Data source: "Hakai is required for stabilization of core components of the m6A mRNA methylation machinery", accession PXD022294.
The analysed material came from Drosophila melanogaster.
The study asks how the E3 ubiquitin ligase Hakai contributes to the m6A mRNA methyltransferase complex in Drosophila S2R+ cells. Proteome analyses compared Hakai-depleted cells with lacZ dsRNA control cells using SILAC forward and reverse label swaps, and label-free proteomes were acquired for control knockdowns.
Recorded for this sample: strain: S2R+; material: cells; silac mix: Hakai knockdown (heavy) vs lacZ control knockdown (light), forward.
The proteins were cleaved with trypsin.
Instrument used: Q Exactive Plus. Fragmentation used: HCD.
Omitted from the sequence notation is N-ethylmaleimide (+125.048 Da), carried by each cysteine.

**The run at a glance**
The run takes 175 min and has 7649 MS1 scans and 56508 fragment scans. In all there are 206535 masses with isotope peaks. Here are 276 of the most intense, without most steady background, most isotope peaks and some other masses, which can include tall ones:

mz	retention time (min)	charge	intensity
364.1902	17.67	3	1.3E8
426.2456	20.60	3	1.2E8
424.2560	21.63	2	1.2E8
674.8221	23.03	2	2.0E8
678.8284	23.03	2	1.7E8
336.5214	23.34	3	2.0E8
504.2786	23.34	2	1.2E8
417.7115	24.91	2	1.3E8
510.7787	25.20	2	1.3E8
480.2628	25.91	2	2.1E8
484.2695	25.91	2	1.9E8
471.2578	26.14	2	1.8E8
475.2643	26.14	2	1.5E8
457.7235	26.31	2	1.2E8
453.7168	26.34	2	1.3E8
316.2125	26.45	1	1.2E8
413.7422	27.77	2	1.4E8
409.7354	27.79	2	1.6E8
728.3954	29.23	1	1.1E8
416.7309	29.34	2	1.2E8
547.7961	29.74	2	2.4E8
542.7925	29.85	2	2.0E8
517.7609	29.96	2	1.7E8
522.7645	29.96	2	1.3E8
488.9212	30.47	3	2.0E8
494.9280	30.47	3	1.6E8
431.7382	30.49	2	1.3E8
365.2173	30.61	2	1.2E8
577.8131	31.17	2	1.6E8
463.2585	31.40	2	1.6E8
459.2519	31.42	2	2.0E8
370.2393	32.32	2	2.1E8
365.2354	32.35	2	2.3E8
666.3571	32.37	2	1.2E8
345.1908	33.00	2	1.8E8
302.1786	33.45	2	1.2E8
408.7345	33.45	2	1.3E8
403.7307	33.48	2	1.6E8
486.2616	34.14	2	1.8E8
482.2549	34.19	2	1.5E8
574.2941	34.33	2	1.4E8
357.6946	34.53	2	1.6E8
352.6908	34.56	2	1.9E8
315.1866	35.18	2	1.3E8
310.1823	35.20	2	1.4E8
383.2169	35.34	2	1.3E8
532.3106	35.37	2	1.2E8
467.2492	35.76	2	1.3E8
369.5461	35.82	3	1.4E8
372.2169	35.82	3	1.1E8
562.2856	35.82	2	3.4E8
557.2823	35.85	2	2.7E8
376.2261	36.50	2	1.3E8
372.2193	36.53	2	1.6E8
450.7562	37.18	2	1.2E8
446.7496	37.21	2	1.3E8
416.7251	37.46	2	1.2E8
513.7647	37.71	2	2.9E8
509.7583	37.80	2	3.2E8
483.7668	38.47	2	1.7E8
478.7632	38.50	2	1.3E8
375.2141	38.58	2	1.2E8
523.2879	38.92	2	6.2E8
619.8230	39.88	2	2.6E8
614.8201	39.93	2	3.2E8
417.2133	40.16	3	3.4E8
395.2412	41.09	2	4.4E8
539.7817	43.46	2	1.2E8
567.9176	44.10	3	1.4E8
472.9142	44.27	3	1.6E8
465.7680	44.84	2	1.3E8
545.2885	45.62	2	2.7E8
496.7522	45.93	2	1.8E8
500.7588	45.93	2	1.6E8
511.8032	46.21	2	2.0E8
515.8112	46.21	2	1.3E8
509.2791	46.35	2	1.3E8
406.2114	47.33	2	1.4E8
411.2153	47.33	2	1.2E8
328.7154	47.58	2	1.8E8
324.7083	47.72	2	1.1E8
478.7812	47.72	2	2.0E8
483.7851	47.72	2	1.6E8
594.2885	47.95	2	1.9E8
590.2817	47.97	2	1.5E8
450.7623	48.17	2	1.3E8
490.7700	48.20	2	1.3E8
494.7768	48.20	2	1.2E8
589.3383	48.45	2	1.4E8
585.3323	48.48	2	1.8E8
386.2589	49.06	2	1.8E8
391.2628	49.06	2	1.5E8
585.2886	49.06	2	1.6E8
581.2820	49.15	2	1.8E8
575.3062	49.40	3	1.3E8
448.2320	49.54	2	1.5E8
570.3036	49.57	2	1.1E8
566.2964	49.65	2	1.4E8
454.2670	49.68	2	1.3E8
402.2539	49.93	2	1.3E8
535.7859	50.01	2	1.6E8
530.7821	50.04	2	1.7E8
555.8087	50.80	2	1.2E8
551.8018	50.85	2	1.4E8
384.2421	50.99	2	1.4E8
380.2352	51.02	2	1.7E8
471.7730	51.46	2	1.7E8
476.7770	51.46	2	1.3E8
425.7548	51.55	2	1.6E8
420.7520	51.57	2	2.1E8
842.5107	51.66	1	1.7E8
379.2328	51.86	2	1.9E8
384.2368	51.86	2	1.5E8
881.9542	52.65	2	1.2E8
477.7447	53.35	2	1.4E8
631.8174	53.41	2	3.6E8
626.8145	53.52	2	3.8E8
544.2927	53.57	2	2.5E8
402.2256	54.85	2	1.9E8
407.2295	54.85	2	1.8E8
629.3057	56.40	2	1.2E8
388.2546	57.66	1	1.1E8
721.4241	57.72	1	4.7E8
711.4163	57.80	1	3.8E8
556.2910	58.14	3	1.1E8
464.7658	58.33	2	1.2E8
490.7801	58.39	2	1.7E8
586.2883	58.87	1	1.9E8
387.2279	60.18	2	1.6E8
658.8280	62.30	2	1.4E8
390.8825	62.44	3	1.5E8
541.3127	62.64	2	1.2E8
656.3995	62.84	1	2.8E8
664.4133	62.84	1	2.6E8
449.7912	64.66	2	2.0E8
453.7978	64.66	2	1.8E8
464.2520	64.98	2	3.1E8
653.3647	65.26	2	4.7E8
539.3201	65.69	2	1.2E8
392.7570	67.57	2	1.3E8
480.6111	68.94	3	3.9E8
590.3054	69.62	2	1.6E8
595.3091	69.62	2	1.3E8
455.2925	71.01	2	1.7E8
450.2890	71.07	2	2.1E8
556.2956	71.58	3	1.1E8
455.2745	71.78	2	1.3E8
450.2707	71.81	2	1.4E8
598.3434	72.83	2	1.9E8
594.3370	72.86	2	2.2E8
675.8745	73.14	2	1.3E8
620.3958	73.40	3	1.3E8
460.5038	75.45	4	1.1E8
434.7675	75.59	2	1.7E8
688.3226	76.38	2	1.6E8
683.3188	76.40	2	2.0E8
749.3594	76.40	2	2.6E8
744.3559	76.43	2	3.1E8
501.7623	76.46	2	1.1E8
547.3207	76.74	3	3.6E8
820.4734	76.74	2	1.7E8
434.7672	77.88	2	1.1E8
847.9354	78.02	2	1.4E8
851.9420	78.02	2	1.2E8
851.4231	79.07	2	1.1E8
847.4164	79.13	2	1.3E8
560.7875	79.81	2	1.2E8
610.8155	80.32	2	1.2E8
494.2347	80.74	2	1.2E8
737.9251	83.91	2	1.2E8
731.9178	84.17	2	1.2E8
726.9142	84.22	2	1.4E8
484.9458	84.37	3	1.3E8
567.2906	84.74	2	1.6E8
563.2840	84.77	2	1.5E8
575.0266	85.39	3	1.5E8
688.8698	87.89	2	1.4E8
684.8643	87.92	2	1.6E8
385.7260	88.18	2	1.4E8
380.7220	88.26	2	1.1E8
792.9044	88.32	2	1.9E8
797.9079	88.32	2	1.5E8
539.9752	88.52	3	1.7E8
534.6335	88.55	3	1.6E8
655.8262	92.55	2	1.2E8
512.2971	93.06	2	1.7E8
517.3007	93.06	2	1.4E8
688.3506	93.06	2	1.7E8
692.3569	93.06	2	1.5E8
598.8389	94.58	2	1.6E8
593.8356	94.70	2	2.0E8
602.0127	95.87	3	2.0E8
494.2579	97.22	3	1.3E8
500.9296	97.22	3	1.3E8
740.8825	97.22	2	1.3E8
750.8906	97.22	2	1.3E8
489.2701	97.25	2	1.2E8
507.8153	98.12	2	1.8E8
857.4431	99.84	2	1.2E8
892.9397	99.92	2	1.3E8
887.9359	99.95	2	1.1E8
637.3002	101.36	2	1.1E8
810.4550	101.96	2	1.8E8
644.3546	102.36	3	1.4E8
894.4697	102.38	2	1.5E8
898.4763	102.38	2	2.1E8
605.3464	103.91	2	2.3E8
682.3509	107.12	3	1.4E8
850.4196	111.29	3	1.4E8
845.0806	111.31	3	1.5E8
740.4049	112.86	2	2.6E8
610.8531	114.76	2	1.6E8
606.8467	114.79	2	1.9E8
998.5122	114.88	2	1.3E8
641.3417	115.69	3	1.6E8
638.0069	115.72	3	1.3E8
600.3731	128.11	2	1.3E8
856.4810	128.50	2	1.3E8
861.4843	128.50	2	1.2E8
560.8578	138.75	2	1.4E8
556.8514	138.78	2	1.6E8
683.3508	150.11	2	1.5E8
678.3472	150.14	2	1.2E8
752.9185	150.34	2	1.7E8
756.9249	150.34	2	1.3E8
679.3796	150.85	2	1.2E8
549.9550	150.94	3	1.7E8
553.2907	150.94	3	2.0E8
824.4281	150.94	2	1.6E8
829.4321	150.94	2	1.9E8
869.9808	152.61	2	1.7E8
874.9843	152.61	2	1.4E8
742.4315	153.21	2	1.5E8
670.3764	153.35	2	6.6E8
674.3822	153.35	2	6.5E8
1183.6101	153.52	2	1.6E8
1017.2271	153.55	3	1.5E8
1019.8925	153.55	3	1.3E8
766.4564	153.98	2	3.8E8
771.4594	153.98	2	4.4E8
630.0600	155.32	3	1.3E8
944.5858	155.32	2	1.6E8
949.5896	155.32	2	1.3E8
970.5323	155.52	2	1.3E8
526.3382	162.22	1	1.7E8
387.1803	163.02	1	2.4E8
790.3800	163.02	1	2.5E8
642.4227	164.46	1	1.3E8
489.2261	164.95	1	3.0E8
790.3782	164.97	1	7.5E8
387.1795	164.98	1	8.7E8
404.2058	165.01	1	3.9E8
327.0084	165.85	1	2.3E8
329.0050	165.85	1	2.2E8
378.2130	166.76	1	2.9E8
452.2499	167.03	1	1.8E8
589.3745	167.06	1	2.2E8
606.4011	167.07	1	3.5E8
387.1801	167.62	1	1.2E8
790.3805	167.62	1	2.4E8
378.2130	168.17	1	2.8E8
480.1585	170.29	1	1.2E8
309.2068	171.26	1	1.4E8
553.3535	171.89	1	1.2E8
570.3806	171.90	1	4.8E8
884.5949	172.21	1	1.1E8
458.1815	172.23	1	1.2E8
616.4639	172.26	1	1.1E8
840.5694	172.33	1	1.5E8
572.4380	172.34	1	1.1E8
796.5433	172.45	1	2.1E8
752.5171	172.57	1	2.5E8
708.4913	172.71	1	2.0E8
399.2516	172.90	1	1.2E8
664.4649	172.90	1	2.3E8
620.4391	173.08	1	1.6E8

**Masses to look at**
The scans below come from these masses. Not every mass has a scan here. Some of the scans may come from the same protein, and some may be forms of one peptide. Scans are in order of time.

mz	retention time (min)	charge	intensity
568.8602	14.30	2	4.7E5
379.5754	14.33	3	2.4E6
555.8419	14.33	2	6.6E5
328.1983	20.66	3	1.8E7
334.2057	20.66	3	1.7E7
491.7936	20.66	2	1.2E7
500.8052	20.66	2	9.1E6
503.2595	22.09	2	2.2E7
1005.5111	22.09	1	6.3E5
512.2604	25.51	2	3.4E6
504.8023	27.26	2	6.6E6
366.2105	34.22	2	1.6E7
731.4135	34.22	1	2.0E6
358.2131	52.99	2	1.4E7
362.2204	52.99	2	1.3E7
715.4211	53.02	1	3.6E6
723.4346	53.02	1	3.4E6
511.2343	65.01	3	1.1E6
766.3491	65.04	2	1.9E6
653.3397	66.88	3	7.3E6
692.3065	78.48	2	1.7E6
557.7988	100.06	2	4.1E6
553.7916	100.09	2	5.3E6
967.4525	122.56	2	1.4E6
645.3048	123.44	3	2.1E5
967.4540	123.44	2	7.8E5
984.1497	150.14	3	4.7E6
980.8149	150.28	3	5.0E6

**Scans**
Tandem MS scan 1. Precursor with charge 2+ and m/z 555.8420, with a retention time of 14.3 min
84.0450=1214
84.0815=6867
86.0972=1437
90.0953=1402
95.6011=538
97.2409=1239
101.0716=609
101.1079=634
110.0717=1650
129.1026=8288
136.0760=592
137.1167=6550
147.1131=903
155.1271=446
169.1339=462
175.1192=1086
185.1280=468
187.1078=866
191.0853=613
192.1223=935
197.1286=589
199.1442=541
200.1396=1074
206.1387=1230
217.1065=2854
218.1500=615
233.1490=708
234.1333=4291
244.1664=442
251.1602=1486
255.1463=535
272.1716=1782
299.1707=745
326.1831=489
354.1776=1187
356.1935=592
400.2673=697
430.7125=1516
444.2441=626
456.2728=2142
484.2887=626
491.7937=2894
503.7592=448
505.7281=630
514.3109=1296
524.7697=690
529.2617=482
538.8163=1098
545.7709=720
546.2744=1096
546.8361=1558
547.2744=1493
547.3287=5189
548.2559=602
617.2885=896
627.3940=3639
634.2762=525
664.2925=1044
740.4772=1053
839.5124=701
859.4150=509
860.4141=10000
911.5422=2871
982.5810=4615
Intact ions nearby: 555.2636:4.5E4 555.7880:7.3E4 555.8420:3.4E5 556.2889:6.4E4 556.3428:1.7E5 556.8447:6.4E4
Peak annotations: y_1 at 175.1192; y_2 at 272.1716; y_3 at 400.2673; y_4 at 514.3109; y_5 at 627.3940; y_6 at 740.4772; y_8 at 911.5422; y_8 2+ at 456.2728; y_9 at 982.5810; y_9 2+ at 491.7937; b_2 at 200.1396; b_5 at 484.2887; b_8 at 839.5124; y_2-NH3 at 255.1463; b_4-NH3 at 354.1776; b_5-NH3 2+ at 234.1333; a_1 at 101.1079; prec-H2O 2+ at 546.8361; prec-NH3 2+ at 547.3287; AGNI internal at 356.1935; immonium K-NH3 at 84.0815; immonium L/I at 86.0972
Peptide call: KAGNILNKPR
Probability correct: 0.99

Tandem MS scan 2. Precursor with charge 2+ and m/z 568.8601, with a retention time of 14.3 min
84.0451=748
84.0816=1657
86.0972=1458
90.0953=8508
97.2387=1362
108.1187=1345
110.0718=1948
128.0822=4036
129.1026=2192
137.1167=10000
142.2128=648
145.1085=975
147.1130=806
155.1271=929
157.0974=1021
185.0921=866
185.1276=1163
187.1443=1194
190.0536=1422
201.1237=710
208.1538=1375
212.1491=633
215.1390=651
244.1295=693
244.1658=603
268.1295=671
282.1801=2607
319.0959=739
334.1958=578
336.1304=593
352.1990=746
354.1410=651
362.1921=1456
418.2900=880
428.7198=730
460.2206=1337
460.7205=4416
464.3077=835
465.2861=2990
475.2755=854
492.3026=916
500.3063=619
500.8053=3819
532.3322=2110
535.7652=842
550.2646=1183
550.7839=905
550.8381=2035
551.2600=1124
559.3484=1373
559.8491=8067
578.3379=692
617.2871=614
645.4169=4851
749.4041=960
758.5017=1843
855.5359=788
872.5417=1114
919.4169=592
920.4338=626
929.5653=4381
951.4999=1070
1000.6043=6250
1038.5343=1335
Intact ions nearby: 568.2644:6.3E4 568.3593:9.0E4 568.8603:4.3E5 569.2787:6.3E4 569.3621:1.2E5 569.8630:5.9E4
Peak annotations: y_1 at 185.1276; y_2 at 282.1801; y_3 at 418.2900; y_4 at 532.3322; y_5 at 645.4169; y_6 at 758.5017; y_7 at 872.5417; y_8 at 929.5653; y_8 2+ at 465.2861; y_9 at 1000.6043; y_9 2+ at 500.8053; b_2 at 208.1538; b_5 at 492.3026; b_8 at 855.5359; b_4-NH3 at 362.1921; b_5-NH3 at 475.2755; a_5 at 464.3077; prec-H2O 2+ at 559.8491; immonium L/I at 86.0972
Peptide call: K[+8.0142]AGNILNK[+8.0142]PR[+10.0083]
Probability correct: 0.99

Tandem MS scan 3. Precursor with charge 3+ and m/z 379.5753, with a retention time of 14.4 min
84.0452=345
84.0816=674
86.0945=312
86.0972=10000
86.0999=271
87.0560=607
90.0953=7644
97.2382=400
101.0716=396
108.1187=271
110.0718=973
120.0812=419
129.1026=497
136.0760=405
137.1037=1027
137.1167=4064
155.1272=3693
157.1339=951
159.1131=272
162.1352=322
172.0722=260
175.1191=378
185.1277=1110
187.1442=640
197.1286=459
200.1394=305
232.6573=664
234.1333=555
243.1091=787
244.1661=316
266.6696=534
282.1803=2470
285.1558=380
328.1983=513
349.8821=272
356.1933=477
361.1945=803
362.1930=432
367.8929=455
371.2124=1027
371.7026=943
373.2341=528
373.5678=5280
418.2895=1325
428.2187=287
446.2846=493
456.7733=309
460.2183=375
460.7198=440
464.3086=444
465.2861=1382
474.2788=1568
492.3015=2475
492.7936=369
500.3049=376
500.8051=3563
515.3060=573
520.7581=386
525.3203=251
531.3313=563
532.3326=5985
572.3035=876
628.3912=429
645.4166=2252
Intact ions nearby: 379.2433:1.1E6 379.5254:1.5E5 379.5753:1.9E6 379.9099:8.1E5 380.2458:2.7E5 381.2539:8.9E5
The same neutral mass as scan 2, at another charge and at about the same time. Shared peaks include scan 2's b_5, y_1, y_2, y_3, y_4, y_5, y_8 2+ and y_9 2+.
Peak annotations: y_1 at 185.1277; y_2 at 282.1803; y_3 at 418.2895; y_4 at 532.3326; y_4 2+ at 266.6696; y_5 at 645.4166; y_8 2+ at 465.2861; y_9 2+ at 500.8051; b_5 at 492.3015; y_4-NH3 at 515.3060; y_5-NH3 at 628.3912; y_8-NH3 2+ at 456.7733; b_4-NH3 at 362.1930; a_5 at 464.3086; prec-H2O 3+ at 373.5678; GN internal at 172.0722; AGN internal at 243.1091; GNI internal at 285.1558; AGNI internal at 356.1933; immonium L/I at 86.0972; immonium N at 87.0560
Peptide call: K[+8.0142]AGNILNK[+8.0142]PR[+10.0083]
Probability correct: 0.99

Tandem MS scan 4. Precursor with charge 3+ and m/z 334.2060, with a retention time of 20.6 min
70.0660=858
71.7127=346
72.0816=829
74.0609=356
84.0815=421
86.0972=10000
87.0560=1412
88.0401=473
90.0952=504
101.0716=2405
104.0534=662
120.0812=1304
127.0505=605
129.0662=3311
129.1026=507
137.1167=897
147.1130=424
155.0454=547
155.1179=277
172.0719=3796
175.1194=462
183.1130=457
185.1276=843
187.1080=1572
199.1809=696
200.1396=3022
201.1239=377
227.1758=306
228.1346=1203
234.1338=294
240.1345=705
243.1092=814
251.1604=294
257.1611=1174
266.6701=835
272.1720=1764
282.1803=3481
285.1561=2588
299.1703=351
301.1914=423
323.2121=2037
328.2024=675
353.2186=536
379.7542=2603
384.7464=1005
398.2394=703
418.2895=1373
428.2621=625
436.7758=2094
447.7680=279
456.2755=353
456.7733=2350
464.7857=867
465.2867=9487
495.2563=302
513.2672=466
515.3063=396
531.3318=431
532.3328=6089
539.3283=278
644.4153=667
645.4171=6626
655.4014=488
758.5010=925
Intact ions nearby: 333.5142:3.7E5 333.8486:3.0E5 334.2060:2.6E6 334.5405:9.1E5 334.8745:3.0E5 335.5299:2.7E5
Relative to scan 3, the neutral mass is about 136.11 Da lighter. Recurring here: that scan's y_1, y_2, y_3, y_4, y_4 2+, y_5 and y_8 2+.
Peak annotations: y_1 at 185.1276; y_2 at 282.1803; y_3 at 418.2895; y_4 at 532.3328; y_4 2+ at 266.6701; y_5 at 645.4171; y_5 2+ at 323.2121; y_6 at 758.5010; y_6 2+ at 379.7542; y_7 2+ at 436.7758; y_8 2+ at 465.2867; b_2 at 129.0662; b_3 at 243.1092; y_4-NH3 at 515.3063; y_7-NH3 2+ at 428.2621; y_8-NH3 2+ at 456.7733; a_2 at 101.0716; prec-H2O 3+ at 328.2024; GN internal at 172.0719; IL-CO internal at 199.1809; NI-CO internal at 200.1396; IL internal at 227.1758; NI internal at 228.1346; NK[+8.0142] internal at 251.1604; GNI internal at 285.1561; GNIL internal at 398.2394; immonium P at 70.0660; immonium L/I at 86.0972; immonium N at 87.0560
Peptide call: AGNILNK[+8.0142]PR[+10.0083]
Probability correct: 0.99

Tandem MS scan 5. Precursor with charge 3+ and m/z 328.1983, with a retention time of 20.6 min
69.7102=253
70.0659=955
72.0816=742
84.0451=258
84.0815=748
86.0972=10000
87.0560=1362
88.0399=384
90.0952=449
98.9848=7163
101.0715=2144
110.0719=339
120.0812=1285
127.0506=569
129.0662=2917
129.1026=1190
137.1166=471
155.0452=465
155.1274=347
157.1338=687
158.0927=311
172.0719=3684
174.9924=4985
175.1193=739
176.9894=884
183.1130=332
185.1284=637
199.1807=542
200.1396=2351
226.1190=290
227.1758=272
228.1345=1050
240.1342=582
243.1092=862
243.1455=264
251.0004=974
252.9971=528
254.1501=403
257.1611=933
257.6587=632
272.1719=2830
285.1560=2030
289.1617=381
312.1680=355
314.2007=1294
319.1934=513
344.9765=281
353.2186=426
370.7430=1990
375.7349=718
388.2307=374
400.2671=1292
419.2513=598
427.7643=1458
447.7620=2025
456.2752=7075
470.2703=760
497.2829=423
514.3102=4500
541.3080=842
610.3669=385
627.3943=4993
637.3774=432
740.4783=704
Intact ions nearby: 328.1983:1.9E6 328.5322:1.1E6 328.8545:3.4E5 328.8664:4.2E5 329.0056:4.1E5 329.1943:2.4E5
Compared with scan 1, the neutral mass is about 128.10 Da lighter. Shared peaks include scan 1's y_1, y_2, y_3, y_4, y_5, y_6 and y_8 2+.
Peak annotations: y_1 at 175.1193; y_2 at 272.1719; y_3 at 400.2671; y_4 at 514.3102; y_4 2+ at 257.6587; y_5 at 627.3943; y_5 2+ at 314.2007; y_6 at 740.4783; y_6 2+ at 370.7430; y_7 2+ at 427.7643; y_8 2+ at 456.2752; b_2 at 129.0662; b_3 at 243.1092; y_1-NH3 at 158.0927; y_4-NH3 at 497.2829; y_5-NH3 at 610.3669; y_7-NH3 2+ at 419.2513; y_8-NH3 2+ at 447.7620; a_2 at 101.0715; GN internal at 172.0719; IL-CO internal at 199.1807; NI-CO internal at 200.1396; IL internal at 227.1758; NI internal at 228.1345; NK internal at 243.1455; GNI internal at 285.1560; immonium P at 70.0659; immonium K-NH3 at 84.0815; immonium L/I at 86.0972; immonium N at 87.0560
Peptide call: AGNILNKPR
Probability correct: 0.99

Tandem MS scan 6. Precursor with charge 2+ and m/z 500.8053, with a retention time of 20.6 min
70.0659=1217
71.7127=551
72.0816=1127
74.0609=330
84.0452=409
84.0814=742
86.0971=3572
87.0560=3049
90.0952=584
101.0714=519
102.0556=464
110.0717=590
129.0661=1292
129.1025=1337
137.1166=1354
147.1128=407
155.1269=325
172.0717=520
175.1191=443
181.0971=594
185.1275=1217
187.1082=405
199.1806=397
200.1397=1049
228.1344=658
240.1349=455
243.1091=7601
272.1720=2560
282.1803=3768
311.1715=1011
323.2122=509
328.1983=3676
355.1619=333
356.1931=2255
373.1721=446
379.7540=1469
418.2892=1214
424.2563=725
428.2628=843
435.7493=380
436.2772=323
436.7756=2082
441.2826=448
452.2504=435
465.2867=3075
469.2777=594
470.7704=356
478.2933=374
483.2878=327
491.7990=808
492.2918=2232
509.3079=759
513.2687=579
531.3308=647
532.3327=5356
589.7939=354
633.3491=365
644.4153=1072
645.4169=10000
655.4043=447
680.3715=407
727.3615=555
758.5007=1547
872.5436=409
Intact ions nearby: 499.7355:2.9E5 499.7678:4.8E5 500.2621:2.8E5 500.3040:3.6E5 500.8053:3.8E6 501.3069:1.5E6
The same neutral mass as scan 4, at another charge and at about the same time. The peaks in common include that scan's y_3, y_4, y_5, y_5 2+, y_6, y_6 2+, y_7 2+ and y_8 2+.
Peak annotations: y_1 at 185.1275; y_2 at 282.1803; y_3 at 418.2892; y_4 at 532.3327; y_5 at 645.4169; y_5 2+ at 323.2122; y_6 at 758.5007; y_6 2+ at 379.7540; y_7 at 872.5436; y_7 2+ at 436.7756; y_8 2+ at 465.2867; b_2 at 129.0661; b_3 at 243.1091; b_4 at 356.1931; b_5 at 469.2777; y_7-NH3 2+ at 428.2628; b_5-NH3 at 452.2504; a_2 at 101.0714; a_4 at 328.1983; a_5 at 441.2826; prec-H2O 2+ at 491.7990; prec-NH3 2+ at 492.2918; GN internal at 172.0717; NI-CO internal at 200.1397; NI internal at 228.1344; immonium P at 70.0659; immonium L/I at 86.0971; immonium N at 87.0560
Peptide call: AGNILNK[+8.0142]PR[+10.0083]
Probability correct: 0.99

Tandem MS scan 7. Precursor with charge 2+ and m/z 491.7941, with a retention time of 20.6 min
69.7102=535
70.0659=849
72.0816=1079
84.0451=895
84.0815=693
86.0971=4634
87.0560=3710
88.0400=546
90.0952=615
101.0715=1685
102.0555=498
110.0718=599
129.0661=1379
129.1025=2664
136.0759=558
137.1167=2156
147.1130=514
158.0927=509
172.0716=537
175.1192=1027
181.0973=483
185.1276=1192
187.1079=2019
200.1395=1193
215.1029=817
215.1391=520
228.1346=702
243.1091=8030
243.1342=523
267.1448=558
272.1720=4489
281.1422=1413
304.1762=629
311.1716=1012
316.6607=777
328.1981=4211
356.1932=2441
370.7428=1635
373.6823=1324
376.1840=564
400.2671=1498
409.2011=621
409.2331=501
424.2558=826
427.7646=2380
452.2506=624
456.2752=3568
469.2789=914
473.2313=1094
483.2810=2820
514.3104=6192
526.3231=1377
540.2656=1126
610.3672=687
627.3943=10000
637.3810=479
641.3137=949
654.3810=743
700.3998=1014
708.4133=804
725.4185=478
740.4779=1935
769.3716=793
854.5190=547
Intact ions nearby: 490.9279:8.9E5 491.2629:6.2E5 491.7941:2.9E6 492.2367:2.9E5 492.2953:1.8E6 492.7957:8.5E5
Same neutral mass as scan 5, at another charge and at about the same time. Recurring here: scan 5's y_2, y_3, y_4, y_5, y_6, y_6 2+, y_7 2+ and y_8 2+.
Peak annotations: y_1 at 175.1192; y_2 at 272.1720; y_3 at 400.2671; y_4 at 514.3104; y_5 at 627.3943; y_6 at 740.4779; y_6 2+ at 370.7428; y_7 at 854.5190; y_7 2+ at 427.7646; y_8 2+ at 456.2752; b_2 at 129.0661; b_3 at 243.1091; b_4 at 356.1932; b_5 at 469.2789; y_1-NH3 at 158.0927; y_5-NH3 at 610.3672; b_5-NH3 at 452.2506; a_2 at 101.0715; a_4 at 328.1981; prec-NH3 2+ at 483.2810; GN internal at 172.0716; NI-CO internal at 200.1395; NI internal at 228.1346; immonium P at 70.0659; immonium K-NH3 at 84.0815; immonium L/I at 86.0971; immonium N at 87.0560
Peptide call: AGNILNKPR
Probability correct: 0.99

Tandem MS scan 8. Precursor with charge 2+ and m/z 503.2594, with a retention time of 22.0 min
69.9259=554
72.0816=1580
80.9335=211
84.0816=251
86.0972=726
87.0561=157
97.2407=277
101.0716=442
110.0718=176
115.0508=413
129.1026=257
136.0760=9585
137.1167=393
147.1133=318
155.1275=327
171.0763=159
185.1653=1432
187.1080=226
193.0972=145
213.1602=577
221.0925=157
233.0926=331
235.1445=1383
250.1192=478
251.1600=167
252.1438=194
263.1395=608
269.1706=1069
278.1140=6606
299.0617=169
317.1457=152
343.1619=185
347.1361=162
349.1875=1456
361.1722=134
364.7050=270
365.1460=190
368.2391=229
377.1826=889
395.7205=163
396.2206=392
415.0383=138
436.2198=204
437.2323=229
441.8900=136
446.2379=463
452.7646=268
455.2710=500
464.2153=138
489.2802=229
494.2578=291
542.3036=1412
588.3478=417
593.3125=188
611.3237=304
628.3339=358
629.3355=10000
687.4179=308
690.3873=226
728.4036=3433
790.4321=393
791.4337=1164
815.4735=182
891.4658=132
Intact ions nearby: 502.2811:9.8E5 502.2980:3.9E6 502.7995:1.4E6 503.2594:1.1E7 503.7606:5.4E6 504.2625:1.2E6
Peak annotations: y_1 at 155.1275; y_2 at 269.1706; y_3 at 368.2391; y_4 at 455.2710; y_5 at 542.3036; y_6 at 629.3355; y_7 at 728.4036; y_7 2+ at 364.7050; y_8 at 891.4658; y_8 2+ at 446.2379; b_2 at 115.0508; b_3 at 278.1140; b_4 at 377.1826; b_5 at 464.2153; y_1-H2O at 137.1167; y_2-H2O at 251.1600; y_2-NH3 at 252.1438; y_5-NH3 2+ at 263.1395; y_6-H2O at 611.3237; y_8-H2O 2+ at 437.2323; a_2 at 87.0561; a_3 at 250.1192; a_4 at 349.1875; a_5 at 436.2198; prec-H2O 2+ at 494.2578; VS internal at 187.1080; GY-CO internal at 193.0972; GY internal at 221.0925; VSSS internal at 361.1722; immonium V at 72.0816; immonium Y at 136.0760
Peptide call: GGYVSSSVNK[+8.0142]
Probability correct: 0.99

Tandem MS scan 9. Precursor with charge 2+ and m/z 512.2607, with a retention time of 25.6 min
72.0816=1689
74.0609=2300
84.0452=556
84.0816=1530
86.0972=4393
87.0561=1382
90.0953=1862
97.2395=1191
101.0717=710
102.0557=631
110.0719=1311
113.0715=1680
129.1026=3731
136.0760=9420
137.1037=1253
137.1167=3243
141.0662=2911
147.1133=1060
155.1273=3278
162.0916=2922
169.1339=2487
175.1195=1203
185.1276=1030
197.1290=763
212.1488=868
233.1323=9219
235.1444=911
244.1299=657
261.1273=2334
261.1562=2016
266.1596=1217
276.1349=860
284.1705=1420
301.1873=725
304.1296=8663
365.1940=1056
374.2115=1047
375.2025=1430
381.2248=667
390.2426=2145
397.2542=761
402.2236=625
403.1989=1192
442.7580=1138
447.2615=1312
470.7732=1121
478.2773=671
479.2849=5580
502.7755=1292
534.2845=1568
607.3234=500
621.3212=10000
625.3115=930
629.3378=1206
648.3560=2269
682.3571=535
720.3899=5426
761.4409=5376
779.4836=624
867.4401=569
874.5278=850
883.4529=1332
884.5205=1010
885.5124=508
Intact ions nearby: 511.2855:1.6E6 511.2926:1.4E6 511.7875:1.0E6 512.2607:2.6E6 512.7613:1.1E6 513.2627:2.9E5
Peak annotations: y_1 at 147.1133; y_2 at 261.1562; y_4 at 447.2615; y_5 at 534.2845; y_6 at 621.3212; y_7 at 720.3899; y_8 at 883.4529; b_1 at 84.0452; b_2 at 141.0662; b_3 at 304.1296; b_4 at 403.1989; y_1-H2O at 129.1026; y_2-NH3 at 244.1299; a_2 at 113.0715; a_3 at 276.1349; a_4 at 375.2025; immonium V at 72.0816; immonium K-NH3 at 84.0816; immonium N at 87.0561; immonium Y at 136.0760
Peptide call: [+26.0157]-GGYVSSSVNK
Probability correct: 0.85
Also possible: other (prob. 0.15)

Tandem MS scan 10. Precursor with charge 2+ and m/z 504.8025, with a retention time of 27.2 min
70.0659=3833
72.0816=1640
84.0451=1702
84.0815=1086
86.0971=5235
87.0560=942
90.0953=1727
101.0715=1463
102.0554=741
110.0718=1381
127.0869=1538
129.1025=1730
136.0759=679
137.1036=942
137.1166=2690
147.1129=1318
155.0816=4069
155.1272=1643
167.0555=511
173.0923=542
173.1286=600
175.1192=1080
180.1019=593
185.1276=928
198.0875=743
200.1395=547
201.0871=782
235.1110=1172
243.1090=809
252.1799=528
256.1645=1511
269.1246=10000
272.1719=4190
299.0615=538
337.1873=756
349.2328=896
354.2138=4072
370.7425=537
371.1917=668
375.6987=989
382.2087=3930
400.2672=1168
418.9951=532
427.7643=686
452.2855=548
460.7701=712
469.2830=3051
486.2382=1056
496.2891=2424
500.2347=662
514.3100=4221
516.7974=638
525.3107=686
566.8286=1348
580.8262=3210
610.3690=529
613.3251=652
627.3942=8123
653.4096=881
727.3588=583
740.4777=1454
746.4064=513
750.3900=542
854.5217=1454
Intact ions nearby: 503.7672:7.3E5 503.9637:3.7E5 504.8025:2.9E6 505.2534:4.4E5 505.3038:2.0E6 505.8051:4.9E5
Compared with scan 7, this peptide measures about 26.02 Da heavier. Recurring here: scan 7's y_2, y_3, y_4, y_5, y_6, y_6 2+, y_7 and y_7 2+. Moved by the same mass: that scan's b_2 to 155.0816, b_3 to 269.1246, b_4 to 382.2087.
Peak annotations: y_1 at 175.1192; y_2 at 272.1719; y_3 at 400.2672; y_4 at 514.3100; y_5 at 627.3942; y_6 at 740.4777; y_6 2+ at 370.7425; y_7 at 854.5217; y_7 2+ at 427.7643; b_2 at 155.0816; b_3 at 269.1246; b_4 at 382.2087; y_5-NH3 at 610.3690; a_2 at 127.0869; a_4 at 354.2138; prec-NH3 2+ at 496.2891; immonium P at 70.0659; immonium K-NH3 at 84.0815; immonium L/I at 86.0971; immonium N at 87.0560
Peptide call: [+26.0157]-AGNILNKPR
Probability correct: 0.70
Also possible: other (prob. 0.30)

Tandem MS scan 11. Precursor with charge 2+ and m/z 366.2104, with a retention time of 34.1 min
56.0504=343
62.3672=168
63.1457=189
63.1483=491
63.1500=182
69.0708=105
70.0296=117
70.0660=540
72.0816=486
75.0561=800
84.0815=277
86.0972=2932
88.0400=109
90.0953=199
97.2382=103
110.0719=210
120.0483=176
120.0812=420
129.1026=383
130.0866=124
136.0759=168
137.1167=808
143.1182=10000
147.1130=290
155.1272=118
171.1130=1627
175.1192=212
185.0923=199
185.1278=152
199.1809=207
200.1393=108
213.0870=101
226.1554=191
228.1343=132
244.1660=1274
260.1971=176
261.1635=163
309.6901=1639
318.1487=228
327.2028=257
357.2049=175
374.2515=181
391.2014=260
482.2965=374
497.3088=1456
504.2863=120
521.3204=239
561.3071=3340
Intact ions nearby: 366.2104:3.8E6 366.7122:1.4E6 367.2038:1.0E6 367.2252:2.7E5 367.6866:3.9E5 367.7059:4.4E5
Peak annotations: y_1 at 147.1130; y_2 at 244.1660; y_3 at 391.2014; y_4 at 504.2863; y_5 at 561.3071; b_2 at 171.1130; b_3 at 228.1343; y_1-H2O at 129.1026; y_1-NH3 at 130.0866; y_2-H2O at 226.1554; y_3-CH4SO at 327.2028; y_5-CH4SO at 497.3088; a_2 at 143.1182; a_3 at 200.1393; prec-H2O 2+ at 357.2049; GLM[+15.9949] internal at 318.1487; immonium P at 70.0660; immonium K-NH3 at 84.0815; immonium L/I at 86.0972
Peptide call: GIGLM[+15.9949]PK
Probability correct: 0.98

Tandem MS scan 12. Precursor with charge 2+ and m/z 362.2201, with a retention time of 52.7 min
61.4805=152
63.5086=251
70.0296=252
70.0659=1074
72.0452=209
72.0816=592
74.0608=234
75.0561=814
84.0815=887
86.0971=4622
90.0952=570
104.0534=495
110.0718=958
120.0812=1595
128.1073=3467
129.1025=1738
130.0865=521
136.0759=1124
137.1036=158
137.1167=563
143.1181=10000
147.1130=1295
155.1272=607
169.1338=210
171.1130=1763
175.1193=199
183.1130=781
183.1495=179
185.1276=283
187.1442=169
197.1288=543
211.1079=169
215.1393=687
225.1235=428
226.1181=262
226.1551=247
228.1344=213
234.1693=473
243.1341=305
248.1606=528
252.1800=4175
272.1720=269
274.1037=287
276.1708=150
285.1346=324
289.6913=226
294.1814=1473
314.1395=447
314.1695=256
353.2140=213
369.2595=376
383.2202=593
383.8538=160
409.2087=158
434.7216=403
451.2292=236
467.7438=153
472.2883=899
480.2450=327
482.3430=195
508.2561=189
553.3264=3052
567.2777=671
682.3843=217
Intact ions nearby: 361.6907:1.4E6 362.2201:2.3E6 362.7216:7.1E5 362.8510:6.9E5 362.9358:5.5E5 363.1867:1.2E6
Against scan 11, this peptide measures about 7.98 Da lighter. Shared peaks include scan 11's b_2 and b_3. Moved by the same mass: that scan's y_3 to 383.2202, y_5 to 553.3264.
Peak annotations: y_1 at 155.1272; y_2 at 252.1800; y_3 at 383.2202; y_5 at 553.3264; b_2 at 171.1130; b_3 at 228.1344; y_1-H2O at 137.1167; y_2-H2O at 234.1693; a_2 at 143.1181; prec-H2O 2+ at 353.2140; immonium P at 70.0659; immonium L/I at 86.0971; immonium M at 104.0534
Peptide call: GIGLMPK[+8.0142]
Probability correct: 0.98

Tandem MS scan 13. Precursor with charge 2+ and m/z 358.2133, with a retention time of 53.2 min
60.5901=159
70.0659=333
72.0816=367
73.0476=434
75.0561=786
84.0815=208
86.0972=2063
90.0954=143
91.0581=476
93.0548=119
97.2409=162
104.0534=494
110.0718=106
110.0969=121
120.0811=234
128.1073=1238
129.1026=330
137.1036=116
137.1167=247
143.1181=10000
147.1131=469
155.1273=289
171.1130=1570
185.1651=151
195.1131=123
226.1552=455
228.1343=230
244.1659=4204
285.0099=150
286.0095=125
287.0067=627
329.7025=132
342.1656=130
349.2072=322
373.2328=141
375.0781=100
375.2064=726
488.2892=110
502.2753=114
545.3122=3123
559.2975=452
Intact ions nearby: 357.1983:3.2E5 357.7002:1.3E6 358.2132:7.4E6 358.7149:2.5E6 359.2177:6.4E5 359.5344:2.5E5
Relative to scan 12, the neutral mass is about 8.01 Da lighter. The peaks in common include scan 12's b_2 and b_3. Moved by the same mass: that scan's y_1 to 147.1131, y_2 to 244.1659, y_3 to 375.2064, y_5 to 545.3122.
Peak annotations: y_1 at 147.1131; y_2 at 244.1659; y_3 at 375.2064; y_4 at 488.2892; y_5 at 545.3122; y_6 2+ at 329.7025; b_2 at 171.1130; b_3 at 228.1343; y_1-H2O at 129.1026; y_2-H2O at 226.1552; a_2 at 143.1181; prec-H2O 2+ at 349.2072; immonium P at 70.0659; immonium K-NH3 at 84.0815; immonium L/I at 86.0972; immonium M at 104.0534
Peptide call: GIGLMPK
Probability correct: 0.99

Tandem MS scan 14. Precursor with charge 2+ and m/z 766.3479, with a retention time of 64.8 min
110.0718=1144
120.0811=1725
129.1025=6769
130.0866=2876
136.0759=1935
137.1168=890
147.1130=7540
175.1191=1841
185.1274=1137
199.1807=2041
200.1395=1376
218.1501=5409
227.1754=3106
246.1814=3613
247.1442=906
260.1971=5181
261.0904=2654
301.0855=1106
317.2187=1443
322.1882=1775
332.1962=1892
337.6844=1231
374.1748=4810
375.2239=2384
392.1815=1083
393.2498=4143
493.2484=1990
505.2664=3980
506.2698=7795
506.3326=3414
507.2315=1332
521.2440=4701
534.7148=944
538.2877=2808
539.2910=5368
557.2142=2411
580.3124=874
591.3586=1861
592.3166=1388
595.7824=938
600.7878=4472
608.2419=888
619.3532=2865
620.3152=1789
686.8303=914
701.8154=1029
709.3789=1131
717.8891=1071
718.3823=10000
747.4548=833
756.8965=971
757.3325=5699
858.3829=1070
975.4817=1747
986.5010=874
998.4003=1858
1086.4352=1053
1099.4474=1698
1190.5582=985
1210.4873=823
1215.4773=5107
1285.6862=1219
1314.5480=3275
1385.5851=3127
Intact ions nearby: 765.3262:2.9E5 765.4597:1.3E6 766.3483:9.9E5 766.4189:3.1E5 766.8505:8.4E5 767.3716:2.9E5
Peak annotations: y_1 at 147.1130; y_2 at 218.1501; y_3 at 317.2187; y_8 at 975.4817; b_4 at 557.2142; b_6 at 757.3325; b_7 at 858.3829; b_8 at 1086.4352; b_9 at 1215.4773; b_9 2+ at 608.2419; b_10 at 1314.5480; b_11 at 1385.5851; y_1-H2O at 129.1025; y_1-NH3 at 130.0866; y_2-H2O at 200.1395; b_8-H2O 2+ at 534.7148
Peptide call: RGCDVTTCEVAK
Probability correct: 0.99

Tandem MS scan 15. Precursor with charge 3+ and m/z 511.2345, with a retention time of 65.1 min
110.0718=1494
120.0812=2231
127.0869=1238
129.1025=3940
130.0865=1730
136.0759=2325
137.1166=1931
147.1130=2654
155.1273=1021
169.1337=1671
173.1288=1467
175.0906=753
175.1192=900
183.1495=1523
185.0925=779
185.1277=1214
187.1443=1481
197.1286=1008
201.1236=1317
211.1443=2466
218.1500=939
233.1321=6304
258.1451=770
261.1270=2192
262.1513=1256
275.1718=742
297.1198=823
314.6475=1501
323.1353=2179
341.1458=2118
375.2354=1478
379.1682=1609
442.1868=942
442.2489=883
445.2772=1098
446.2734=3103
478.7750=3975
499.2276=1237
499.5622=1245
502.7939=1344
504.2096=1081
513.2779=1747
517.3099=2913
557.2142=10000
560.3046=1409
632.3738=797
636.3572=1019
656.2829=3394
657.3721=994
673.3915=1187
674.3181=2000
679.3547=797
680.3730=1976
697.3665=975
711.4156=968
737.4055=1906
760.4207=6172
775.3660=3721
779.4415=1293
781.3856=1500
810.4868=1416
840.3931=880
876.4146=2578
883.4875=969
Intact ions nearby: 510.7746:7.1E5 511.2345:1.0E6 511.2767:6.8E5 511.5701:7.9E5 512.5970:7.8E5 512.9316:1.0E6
The same neutral mass as scan 14, at another charge and at about the same time. The peaks in common include scan 14's b_4, y_1 and y_2.
Peak annotations: y_1 at 147.1130; y_2 at 218.1500; y_5 at 674.3181; y_6 at 775.3660; y_7 at 876.4146; b_3 at 442.1868; b_4 at 557.2142; b_5 at 656.2829; b_6 2+ at 379.1682; y_1-H2O at 129.1025; y_1-NH3 at 130.0865; y_2-NH3 at 201.1236
Peptide call: RGCDVTTCEVAK
Probability correct: 0.99

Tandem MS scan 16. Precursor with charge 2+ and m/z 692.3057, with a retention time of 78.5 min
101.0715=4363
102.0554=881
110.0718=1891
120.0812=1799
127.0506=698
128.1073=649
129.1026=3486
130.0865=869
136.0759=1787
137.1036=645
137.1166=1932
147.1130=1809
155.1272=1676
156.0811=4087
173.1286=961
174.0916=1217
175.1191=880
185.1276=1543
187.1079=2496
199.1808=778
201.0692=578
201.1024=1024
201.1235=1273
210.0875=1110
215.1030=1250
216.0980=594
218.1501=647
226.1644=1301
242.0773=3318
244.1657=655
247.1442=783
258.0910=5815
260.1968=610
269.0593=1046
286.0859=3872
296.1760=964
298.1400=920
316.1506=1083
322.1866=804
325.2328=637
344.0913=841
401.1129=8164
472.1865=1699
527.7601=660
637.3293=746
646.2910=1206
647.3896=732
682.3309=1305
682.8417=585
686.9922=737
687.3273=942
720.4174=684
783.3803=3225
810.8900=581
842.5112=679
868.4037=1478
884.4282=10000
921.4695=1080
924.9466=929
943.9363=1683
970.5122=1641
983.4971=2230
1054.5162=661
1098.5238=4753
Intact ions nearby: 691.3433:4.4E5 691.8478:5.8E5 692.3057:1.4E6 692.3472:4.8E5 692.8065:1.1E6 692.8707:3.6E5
Peak annotations: y_1 at 155.1272; y_2 at 226.1644; y_3 at 325.2328; y_5 at 682.3309; y_6 at 783.3803; y_7 at 884.4282; y_8 at 983.4971; y_9 at 1098.5238; b_2 at 286.0859; b_3 at 401.1129; y_1-H2O at 137.1166; a_2 at 258.0910; DVT-H2O internal at 298.1400; DVT internal at 316.1506; immonium E at 102.0554
Peptide call: GCDVTTCEVAK[+8.0142]
Probability correct: 0.99

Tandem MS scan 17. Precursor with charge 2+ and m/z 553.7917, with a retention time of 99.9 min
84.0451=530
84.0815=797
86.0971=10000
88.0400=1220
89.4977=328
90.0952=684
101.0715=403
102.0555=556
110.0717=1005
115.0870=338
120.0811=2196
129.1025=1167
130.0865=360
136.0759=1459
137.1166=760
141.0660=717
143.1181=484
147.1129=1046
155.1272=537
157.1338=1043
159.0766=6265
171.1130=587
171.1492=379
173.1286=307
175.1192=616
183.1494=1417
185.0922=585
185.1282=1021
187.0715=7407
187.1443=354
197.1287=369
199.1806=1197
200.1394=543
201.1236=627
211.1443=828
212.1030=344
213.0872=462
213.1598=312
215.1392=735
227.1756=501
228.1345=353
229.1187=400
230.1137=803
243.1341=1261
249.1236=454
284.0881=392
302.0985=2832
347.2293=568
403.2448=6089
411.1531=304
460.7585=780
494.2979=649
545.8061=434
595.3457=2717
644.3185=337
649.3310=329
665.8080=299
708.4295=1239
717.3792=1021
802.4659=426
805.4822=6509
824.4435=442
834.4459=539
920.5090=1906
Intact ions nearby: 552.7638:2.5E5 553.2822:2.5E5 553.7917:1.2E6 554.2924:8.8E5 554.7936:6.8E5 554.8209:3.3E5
Peak annotations: y_1 at 147.1129; y_3 at 347.2293; y_4 at 494.2979; y_5 at 595.3457; y_6 at 708.4295; y_7 at 805.4822; y_7 2+ at 403.2448; y_8 at 920.5090; y_8 2+ at 460.7585; b_2 at 187.0715; b_3 at 302.0985; y_1-H2O at 129.1025; y_1-NH3 at 130.0865; b_3-H2O at 284.0881; a_1 at 88.0400; a_2 at 159.0766; SL-CO internal at 173.1286; PI-CO internal at 183.1494; DP-CO internal at 185.0922; IT-CO internal at 187.1443; IT-H2O internal at 197.1287; SL internal at 201.1236; PI internal at 211.1443; DP internal at 213.0872; IT internal at 215.1392; TF internal at 249.1236; immonium K-NH3 at 84.0815; immonium L/I at 86.0971; immonium F at 120.0811
Peptide call: DADPITFSLK
Probability correct: 0.99

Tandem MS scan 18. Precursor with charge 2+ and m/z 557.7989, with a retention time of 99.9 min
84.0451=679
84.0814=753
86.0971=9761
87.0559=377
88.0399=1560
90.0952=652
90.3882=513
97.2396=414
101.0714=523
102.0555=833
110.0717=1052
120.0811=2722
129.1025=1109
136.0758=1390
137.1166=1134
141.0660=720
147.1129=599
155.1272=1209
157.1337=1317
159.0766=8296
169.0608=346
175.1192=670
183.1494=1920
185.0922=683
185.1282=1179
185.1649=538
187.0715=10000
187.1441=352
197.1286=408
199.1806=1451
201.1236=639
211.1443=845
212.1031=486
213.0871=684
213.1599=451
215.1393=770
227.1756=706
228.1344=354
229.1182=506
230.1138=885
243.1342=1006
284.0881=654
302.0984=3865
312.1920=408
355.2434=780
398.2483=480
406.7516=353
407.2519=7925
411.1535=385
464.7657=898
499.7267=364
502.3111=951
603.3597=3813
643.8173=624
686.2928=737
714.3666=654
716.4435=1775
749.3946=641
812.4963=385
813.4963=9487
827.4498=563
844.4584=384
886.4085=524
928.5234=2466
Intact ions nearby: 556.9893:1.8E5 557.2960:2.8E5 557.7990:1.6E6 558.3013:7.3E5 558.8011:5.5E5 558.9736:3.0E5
Against scan 17, this peptide measures about 8.01 Da heavier. The peaks in common include scan 17's b_2 and b_3. Moved by the same mass: that scan's y_1 to 155.1272, y_3 to 355.2434, y_4 to 502.3111, y_5 to 603.3597, y_6 to 716.4435.
Peak annotations: y_1 at 155.1272; y_3 at 355.2434; y_4 at 502.3111; y_5 at 603.3597; y_6 at 716.4435; y_7 at 813.4963; y_7 2+ at 407.2519; y_8 at 928.5234; y_8 2+ at 464.7657; b_2 at 187.0715; b_3 at 302.0984; y_1-H2O at 137.1166; y_7-H2O 2+ at 398.2483; b_2-H2O at 169.0608; b_3-H2O at 284.0881; a_1 at 88.0399; a_2 at 159.0766; PI-CO internal at 183.1494; DP-CO internal at 185.0922; IT-CO internal at 187.1441; IT-H2O internal at 197.1286; SL internal at 201.1236; PI internal at 211.1443; DP internal at 213.0871; IT internal at 215.1393; PIT internal at 312.1920; immonium L/I at 86.0971; immonium F at 120.0811
Peptide call: DADPITFSLK[+8.0142]
Probability correct: 0.99

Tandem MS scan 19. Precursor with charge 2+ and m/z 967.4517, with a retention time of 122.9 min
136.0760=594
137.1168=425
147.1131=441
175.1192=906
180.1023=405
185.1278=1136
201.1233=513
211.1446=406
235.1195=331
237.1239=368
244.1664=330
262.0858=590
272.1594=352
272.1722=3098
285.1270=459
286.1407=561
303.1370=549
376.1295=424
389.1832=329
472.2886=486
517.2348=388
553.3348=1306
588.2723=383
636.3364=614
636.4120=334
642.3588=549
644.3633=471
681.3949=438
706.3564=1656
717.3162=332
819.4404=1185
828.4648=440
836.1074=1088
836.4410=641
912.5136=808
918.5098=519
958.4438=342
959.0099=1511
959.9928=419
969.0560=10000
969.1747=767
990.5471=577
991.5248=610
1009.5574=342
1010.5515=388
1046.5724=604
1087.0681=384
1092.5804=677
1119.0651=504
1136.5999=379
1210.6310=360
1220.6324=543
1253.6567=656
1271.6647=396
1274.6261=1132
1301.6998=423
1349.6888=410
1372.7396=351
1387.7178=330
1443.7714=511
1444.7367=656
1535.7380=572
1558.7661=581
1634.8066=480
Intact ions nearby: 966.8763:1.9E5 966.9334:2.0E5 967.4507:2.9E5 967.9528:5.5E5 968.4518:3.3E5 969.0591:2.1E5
Peak annotations: y_1 at 175.1192; y_2 at 272.1722; y_4 at 472.2886; y_6 at 706.3564; y_7 at 819.4404; y_8 at 918.5098; y_9 at 1046.5724; y_10 at 1274.6261; y_11 at 1387.7178; y_12 at 1444.7367; y_13 at 1558.7661; b_2 at 262.0858; b_3 at 376.1295; y_6-CH4SO at 642.3588; y_10-CH4SO at 1210.6310; prec-H2O 2+ at 958.4438
Peptide call: M[+15.9949]NNNGLCQVISM[+15.9949]TVPR
Probability correct: 0.99

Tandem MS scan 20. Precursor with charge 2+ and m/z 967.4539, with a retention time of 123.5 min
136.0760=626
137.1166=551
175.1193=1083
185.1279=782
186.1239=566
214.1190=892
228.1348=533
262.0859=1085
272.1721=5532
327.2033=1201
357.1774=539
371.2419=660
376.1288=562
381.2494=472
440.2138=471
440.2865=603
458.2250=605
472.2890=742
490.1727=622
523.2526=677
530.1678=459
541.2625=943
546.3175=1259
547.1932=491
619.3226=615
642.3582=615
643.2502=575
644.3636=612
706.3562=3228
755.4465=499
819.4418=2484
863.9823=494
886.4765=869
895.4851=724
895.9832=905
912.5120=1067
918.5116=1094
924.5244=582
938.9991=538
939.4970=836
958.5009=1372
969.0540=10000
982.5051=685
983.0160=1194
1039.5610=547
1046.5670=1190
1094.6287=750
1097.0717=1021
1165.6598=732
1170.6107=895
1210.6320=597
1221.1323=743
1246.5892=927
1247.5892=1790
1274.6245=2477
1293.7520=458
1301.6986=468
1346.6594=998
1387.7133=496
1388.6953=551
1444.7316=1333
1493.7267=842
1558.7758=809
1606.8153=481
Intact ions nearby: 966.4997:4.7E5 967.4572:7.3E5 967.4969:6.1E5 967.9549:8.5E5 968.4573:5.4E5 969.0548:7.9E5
Same precursor as scan 19. Recurring here: scan 19's y_6, y_7, y_8, y_9, y_10, y_11, y_12 and y_13.
Peak annotations: y_1 at 175.1193; y_2 at 272.1721; y_3 at 371.2419; y_4 at 472.2890; y_5 at 619.3226; y_6 at 706.3562; y_7 at 819.4418; y_8 at 918.5116; y_9 at 1046.5670; y_10 at 1274.6245; y_11 at 1387.7133; y_12 at 1444.7316; y_13 at 1558.7758; b_2 at 262.0859; b_3 at 376.1288; b_4 at 490.1727; b_5 at 547.1932; y_6-CH4SO at 642.3582; y_7-CH4SO at 755.4465; y_10-CH4SO at 1210.6320; b_5-NH3 at 530.1678; b_6-NH3 at 643.2502
Peptide call: M[+15.9949]NNNGLCQVISM[+15.9949]TVPR
Probability correct: 0.99

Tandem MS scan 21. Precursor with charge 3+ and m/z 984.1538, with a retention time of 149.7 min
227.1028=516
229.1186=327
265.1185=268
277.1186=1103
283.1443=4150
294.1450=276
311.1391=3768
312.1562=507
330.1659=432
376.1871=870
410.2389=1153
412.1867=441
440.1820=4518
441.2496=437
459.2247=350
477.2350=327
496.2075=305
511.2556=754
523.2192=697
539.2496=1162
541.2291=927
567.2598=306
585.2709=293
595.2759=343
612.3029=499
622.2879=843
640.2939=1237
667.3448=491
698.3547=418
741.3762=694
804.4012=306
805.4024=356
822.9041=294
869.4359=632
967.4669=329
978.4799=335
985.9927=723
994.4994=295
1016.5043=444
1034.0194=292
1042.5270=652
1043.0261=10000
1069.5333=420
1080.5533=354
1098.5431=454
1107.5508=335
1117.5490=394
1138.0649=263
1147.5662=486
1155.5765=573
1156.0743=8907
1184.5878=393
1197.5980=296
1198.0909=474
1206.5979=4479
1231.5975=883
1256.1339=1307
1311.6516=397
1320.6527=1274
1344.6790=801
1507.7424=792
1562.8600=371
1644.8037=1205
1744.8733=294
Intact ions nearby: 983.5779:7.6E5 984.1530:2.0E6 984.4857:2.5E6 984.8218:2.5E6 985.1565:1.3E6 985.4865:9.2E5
Peak annotations: y_3 at 410.2389; y_6 at 741.3762; y_7 at 869.4359; y_8 at 1016.5043; y_9 at 1117.5490; y_10 at 1231.5975; y_11 at 1344.6790; y_12 at 1507.7424; y_13 at 1644.8037; y_13 2+ at 822.9041; y_16 2+ at 994.4994; y_17 2+ at 1043.0261; y_18 2+ at 1107.5508; y_21 2+ at 1256.1339; y_22 2+ at 1320.6527; b_2 at 311.1391; b_3 at 440.1820; b_4 at 539.2496; b_5 at 640.2939; y_5-NH3 2+ at 312.1562; y_16-NH3 2+ at 985.9927; y_17-H2O 2+ at 1034.0194; y_18-H2O 2+ at 1098.5431; y_22-H2O 2+ at 1311.6516; b_5-H2O at 622.2879; a_2 at 283.1443; a_3 at 412.1867; a_4 at 511.2556; a_5 at 612.3029; prec-NH3 3+ at 978.4799; PE internal at 227.1028; EV internal at 229.1186; FE internal at 277.1186; EVT internal at 330.1659; FEV internal at 376.1871; PPFV internal at 441.2496; FEVT internal at 477.2350; PEPPFV internal at 667.3448
Peptide call: YFEVTPEPPFVHYINTFQTTEPQR[+10.0083]
Probability correct: 0.99

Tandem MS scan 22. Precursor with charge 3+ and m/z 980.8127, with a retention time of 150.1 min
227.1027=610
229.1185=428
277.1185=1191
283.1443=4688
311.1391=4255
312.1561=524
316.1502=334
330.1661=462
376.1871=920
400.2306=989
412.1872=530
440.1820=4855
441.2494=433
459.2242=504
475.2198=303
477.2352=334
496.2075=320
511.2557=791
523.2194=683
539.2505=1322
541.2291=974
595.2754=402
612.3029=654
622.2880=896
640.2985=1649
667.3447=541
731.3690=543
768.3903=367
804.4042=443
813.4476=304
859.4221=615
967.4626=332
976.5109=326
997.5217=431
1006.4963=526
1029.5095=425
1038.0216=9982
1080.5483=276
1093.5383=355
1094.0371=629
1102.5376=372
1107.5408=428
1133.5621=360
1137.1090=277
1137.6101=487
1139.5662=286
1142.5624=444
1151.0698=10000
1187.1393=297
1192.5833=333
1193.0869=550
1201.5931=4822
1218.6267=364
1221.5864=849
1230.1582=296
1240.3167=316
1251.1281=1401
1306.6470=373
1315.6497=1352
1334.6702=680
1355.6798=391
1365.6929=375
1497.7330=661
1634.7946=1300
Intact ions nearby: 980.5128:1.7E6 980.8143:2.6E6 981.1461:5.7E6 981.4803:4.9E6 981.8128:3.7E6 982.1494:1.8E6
Relative to scan 21, this peptide measures about 10.02 Da lighter. The peaks in common include that scan's b_2, b_3, b_4 and b_5. Shifted by that mass: scan 21's y_6 to 731.3690, y_7 to 859.4221, y_8 to 1006.4963, y_9 to 1107.5408, y_10 to 1221.5864.
Peak annotations: y_3 at 400.2306; y_6 at 731.3690; y_7 at 859.4221; y_8 at 1006.4963; y_9 at 1107.5408; y_10 at 1221.5864; y_11 at 1334.6702; y_12 at 1497.7330; y_13 at 1634.7946; y_17 2+ at 1038.0216; y_18 2+ at 1102.5376; y_19 2+ at 1151.0698; y_20 2+ at 1201.5931; y_21 2+ at 1251.1281; y_22 2+ at 1315.6497; b_2 at 311.1391; b_3 at 440.1820; b_4 at 539.2505; b_5 at 640.2985; b_11 at 1306.6470; y_17-NH3 2+ at 1029.5095; y_18-H2O 2+ at 1093.5383; y_18-NH3 2+ at 1094.0371; y_19-NH3 2+ at 1142.5624; y_20-H2O 2+ at 1192.5833; y_20-NH3 2+ at 1193.0869; b_5-H2O at 622.2880; a_2 at 283.1443; a_3 at 412.1872; a_4 at 511.2557; a_5 at 612.3029; PE internal at 227.1027; EV internal at 229.1185; FE internal at 277.1185; EVT-H2O internal at 312.1561; EVT internal at 330.1661; FEV internal at 376.1871; PPFV internal at 441.2494; FEVT internal at 477.2352; PEPPFV internal at 667.3447
Peptide call: YFEVTPEPPFVHYINTFQTTEPQR
Probability correct: 0.99

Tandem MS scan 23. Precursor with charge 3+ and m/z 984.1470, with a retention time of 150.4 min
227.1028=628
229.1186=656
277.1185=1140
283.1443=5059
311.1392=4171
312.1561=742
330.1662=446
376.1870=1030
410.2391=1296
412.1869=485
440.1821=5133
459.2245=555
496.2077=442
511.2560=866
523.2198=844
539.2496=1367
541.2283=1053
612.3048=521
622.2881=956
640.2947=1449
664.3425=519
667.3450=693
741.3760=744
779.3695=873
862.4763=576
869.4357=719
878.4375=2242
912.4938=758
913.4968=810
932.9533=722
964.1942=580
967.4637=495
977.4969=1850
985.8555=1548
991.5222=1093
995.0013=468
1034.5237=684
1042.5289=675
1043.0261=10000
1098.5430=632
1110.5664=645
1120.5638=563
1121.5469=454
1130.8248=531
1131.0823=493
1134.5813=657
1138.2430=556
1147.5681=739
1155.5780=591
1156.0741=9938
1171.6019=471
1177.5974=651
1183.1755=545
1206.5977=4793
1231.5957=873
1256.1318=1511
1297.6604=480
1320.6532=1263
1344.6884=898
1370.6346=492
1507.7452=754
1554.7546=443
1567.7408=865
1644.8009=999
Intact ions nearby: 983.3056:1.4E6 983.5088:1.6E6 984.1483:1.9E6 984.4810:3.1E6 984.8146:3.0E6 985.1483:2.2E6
The same precursor as scan 21. Recurring here: that scan's y_7, y_10, y_11, y_12, y_13, y_17 2+, y_21 2+ and y_22 2+.
Peak annotations: y_3 at 410.2391; y_6 at 741.3760; y_7 at 869.4357; y_10 at 1231.5957; y_11 at 1344.6884; y_12 at 1507.7452; y_13 at 1644.8009; y_17 2+ at 1043.0261; y_21 2+ at 1256.1318; y_22 2+ at 1320.6532; b_2 at 311.1392; b_3 at 440.1821; b_4 at 539.2496; b_5 at 640.2947; y_5-NH3 2+ at 312.1561; y_18-H2O 2+ at 1098.5430; y_19-NH3 2+ at 1147.5681; b_5-H2O at 622.2881; a_2 at 283.1443; a_3 at 412.1869; a_4 at 511.2560; a_5 at 612.3048; PE internal at 227.1028; EV internal at 229.1186; FE internal at 277.1185; EVT internal at 330.1662; FEV internal at 376.1870; PEPPFV internal at 667.3450
Peptide call: YFEVTPEPPFVHYINTFQTTEPQR[+10.0083]
Probability correct: 0.99

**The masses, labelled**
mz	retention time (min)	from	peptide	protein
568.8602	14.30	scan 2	K[+8.0142]AGNILNK[+8.0142]PR[+10.0083]	coro
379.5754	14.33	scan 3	K[+8.0142]AGNILNK[+8.0142]PR[+10.0083]	coro
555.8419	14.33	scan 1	KAGNILNKPR	coro
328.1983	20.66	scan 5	AGNILNKPR	coro
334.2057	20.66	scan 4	AGNILNK[+8.0142]PR[+10.0083]	coro
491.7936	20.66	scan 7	AGNILNKPR	coro
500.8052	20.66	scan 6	AGNILNK[+8.0142]PR[+10.0083]	coro
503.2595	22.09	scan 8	GGYVSSSVNK[+8.0142]	coro
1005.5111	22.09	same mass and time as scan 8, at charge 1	GGYVSSSVNK[+8.0142]	coro
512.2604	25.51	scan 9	[+26.0157]-GGYVSSSVNK	coro
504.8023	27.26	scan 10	[+26.0157]-AGNILNKPR (uncertain)	coro, if the peptide is right
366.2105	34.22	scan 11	GIGLM[+15.9949]PK	coro
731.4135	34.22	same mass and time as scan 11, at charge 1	GIGLM[+15.9949]PK	coro
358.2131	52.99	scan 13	GIGLMPK	coro
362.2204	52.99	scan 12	GIGLMPK[+8.0142]	coro
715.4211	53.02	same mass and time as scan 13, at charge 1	GIGLMPK	coro
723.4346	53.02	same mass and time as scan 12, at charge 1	GIGLMPK[+8.0142]	coro
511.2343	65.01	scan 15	RGCDVTTCEVAK	coro
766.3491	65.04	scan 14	RGCDVTTCEVAK	coro
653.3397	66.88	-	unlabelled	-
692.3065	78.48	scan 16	GCDVTTCEVAK[+8.0142]	coro
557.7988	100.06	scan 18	DADPITFSLK[+8.0142]	coro
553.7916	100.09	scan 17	DADPITFSLK	coro
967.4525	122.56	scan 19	M[+15.9949]NNNGLCQVISM[+15.9949]TVPR	coro
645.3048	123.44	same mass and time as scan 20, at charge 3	M[+15.9949]NNNGLCQVISM[+15.9949]TVPR	coro
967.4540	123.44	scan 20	M[+15.9949]NNNGLCQVISM[+15.9949]TVPR	coro
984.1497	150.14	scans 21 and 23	YFEVTPEPPFVHYINTFQTTEPQR[+10.0083]	coro
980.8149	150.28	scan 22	YFEVTPEPPFVHYINTFQTTEPQR	coro

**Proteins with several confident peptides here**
- Scans 1, 2, 3, 4, 5, 6, 7, 8, 9, 11, 12, 13, 14, 15, 16, 17, 18, 19, 20, 21, 22 and 23: 9 peptides of Coronin (coro, A0A0B4KEJ7). These scans cover residues 291-333, 337-352, 382-391, 399-408 and 414-423 of its 535 residues. Scan 10 may belong here too.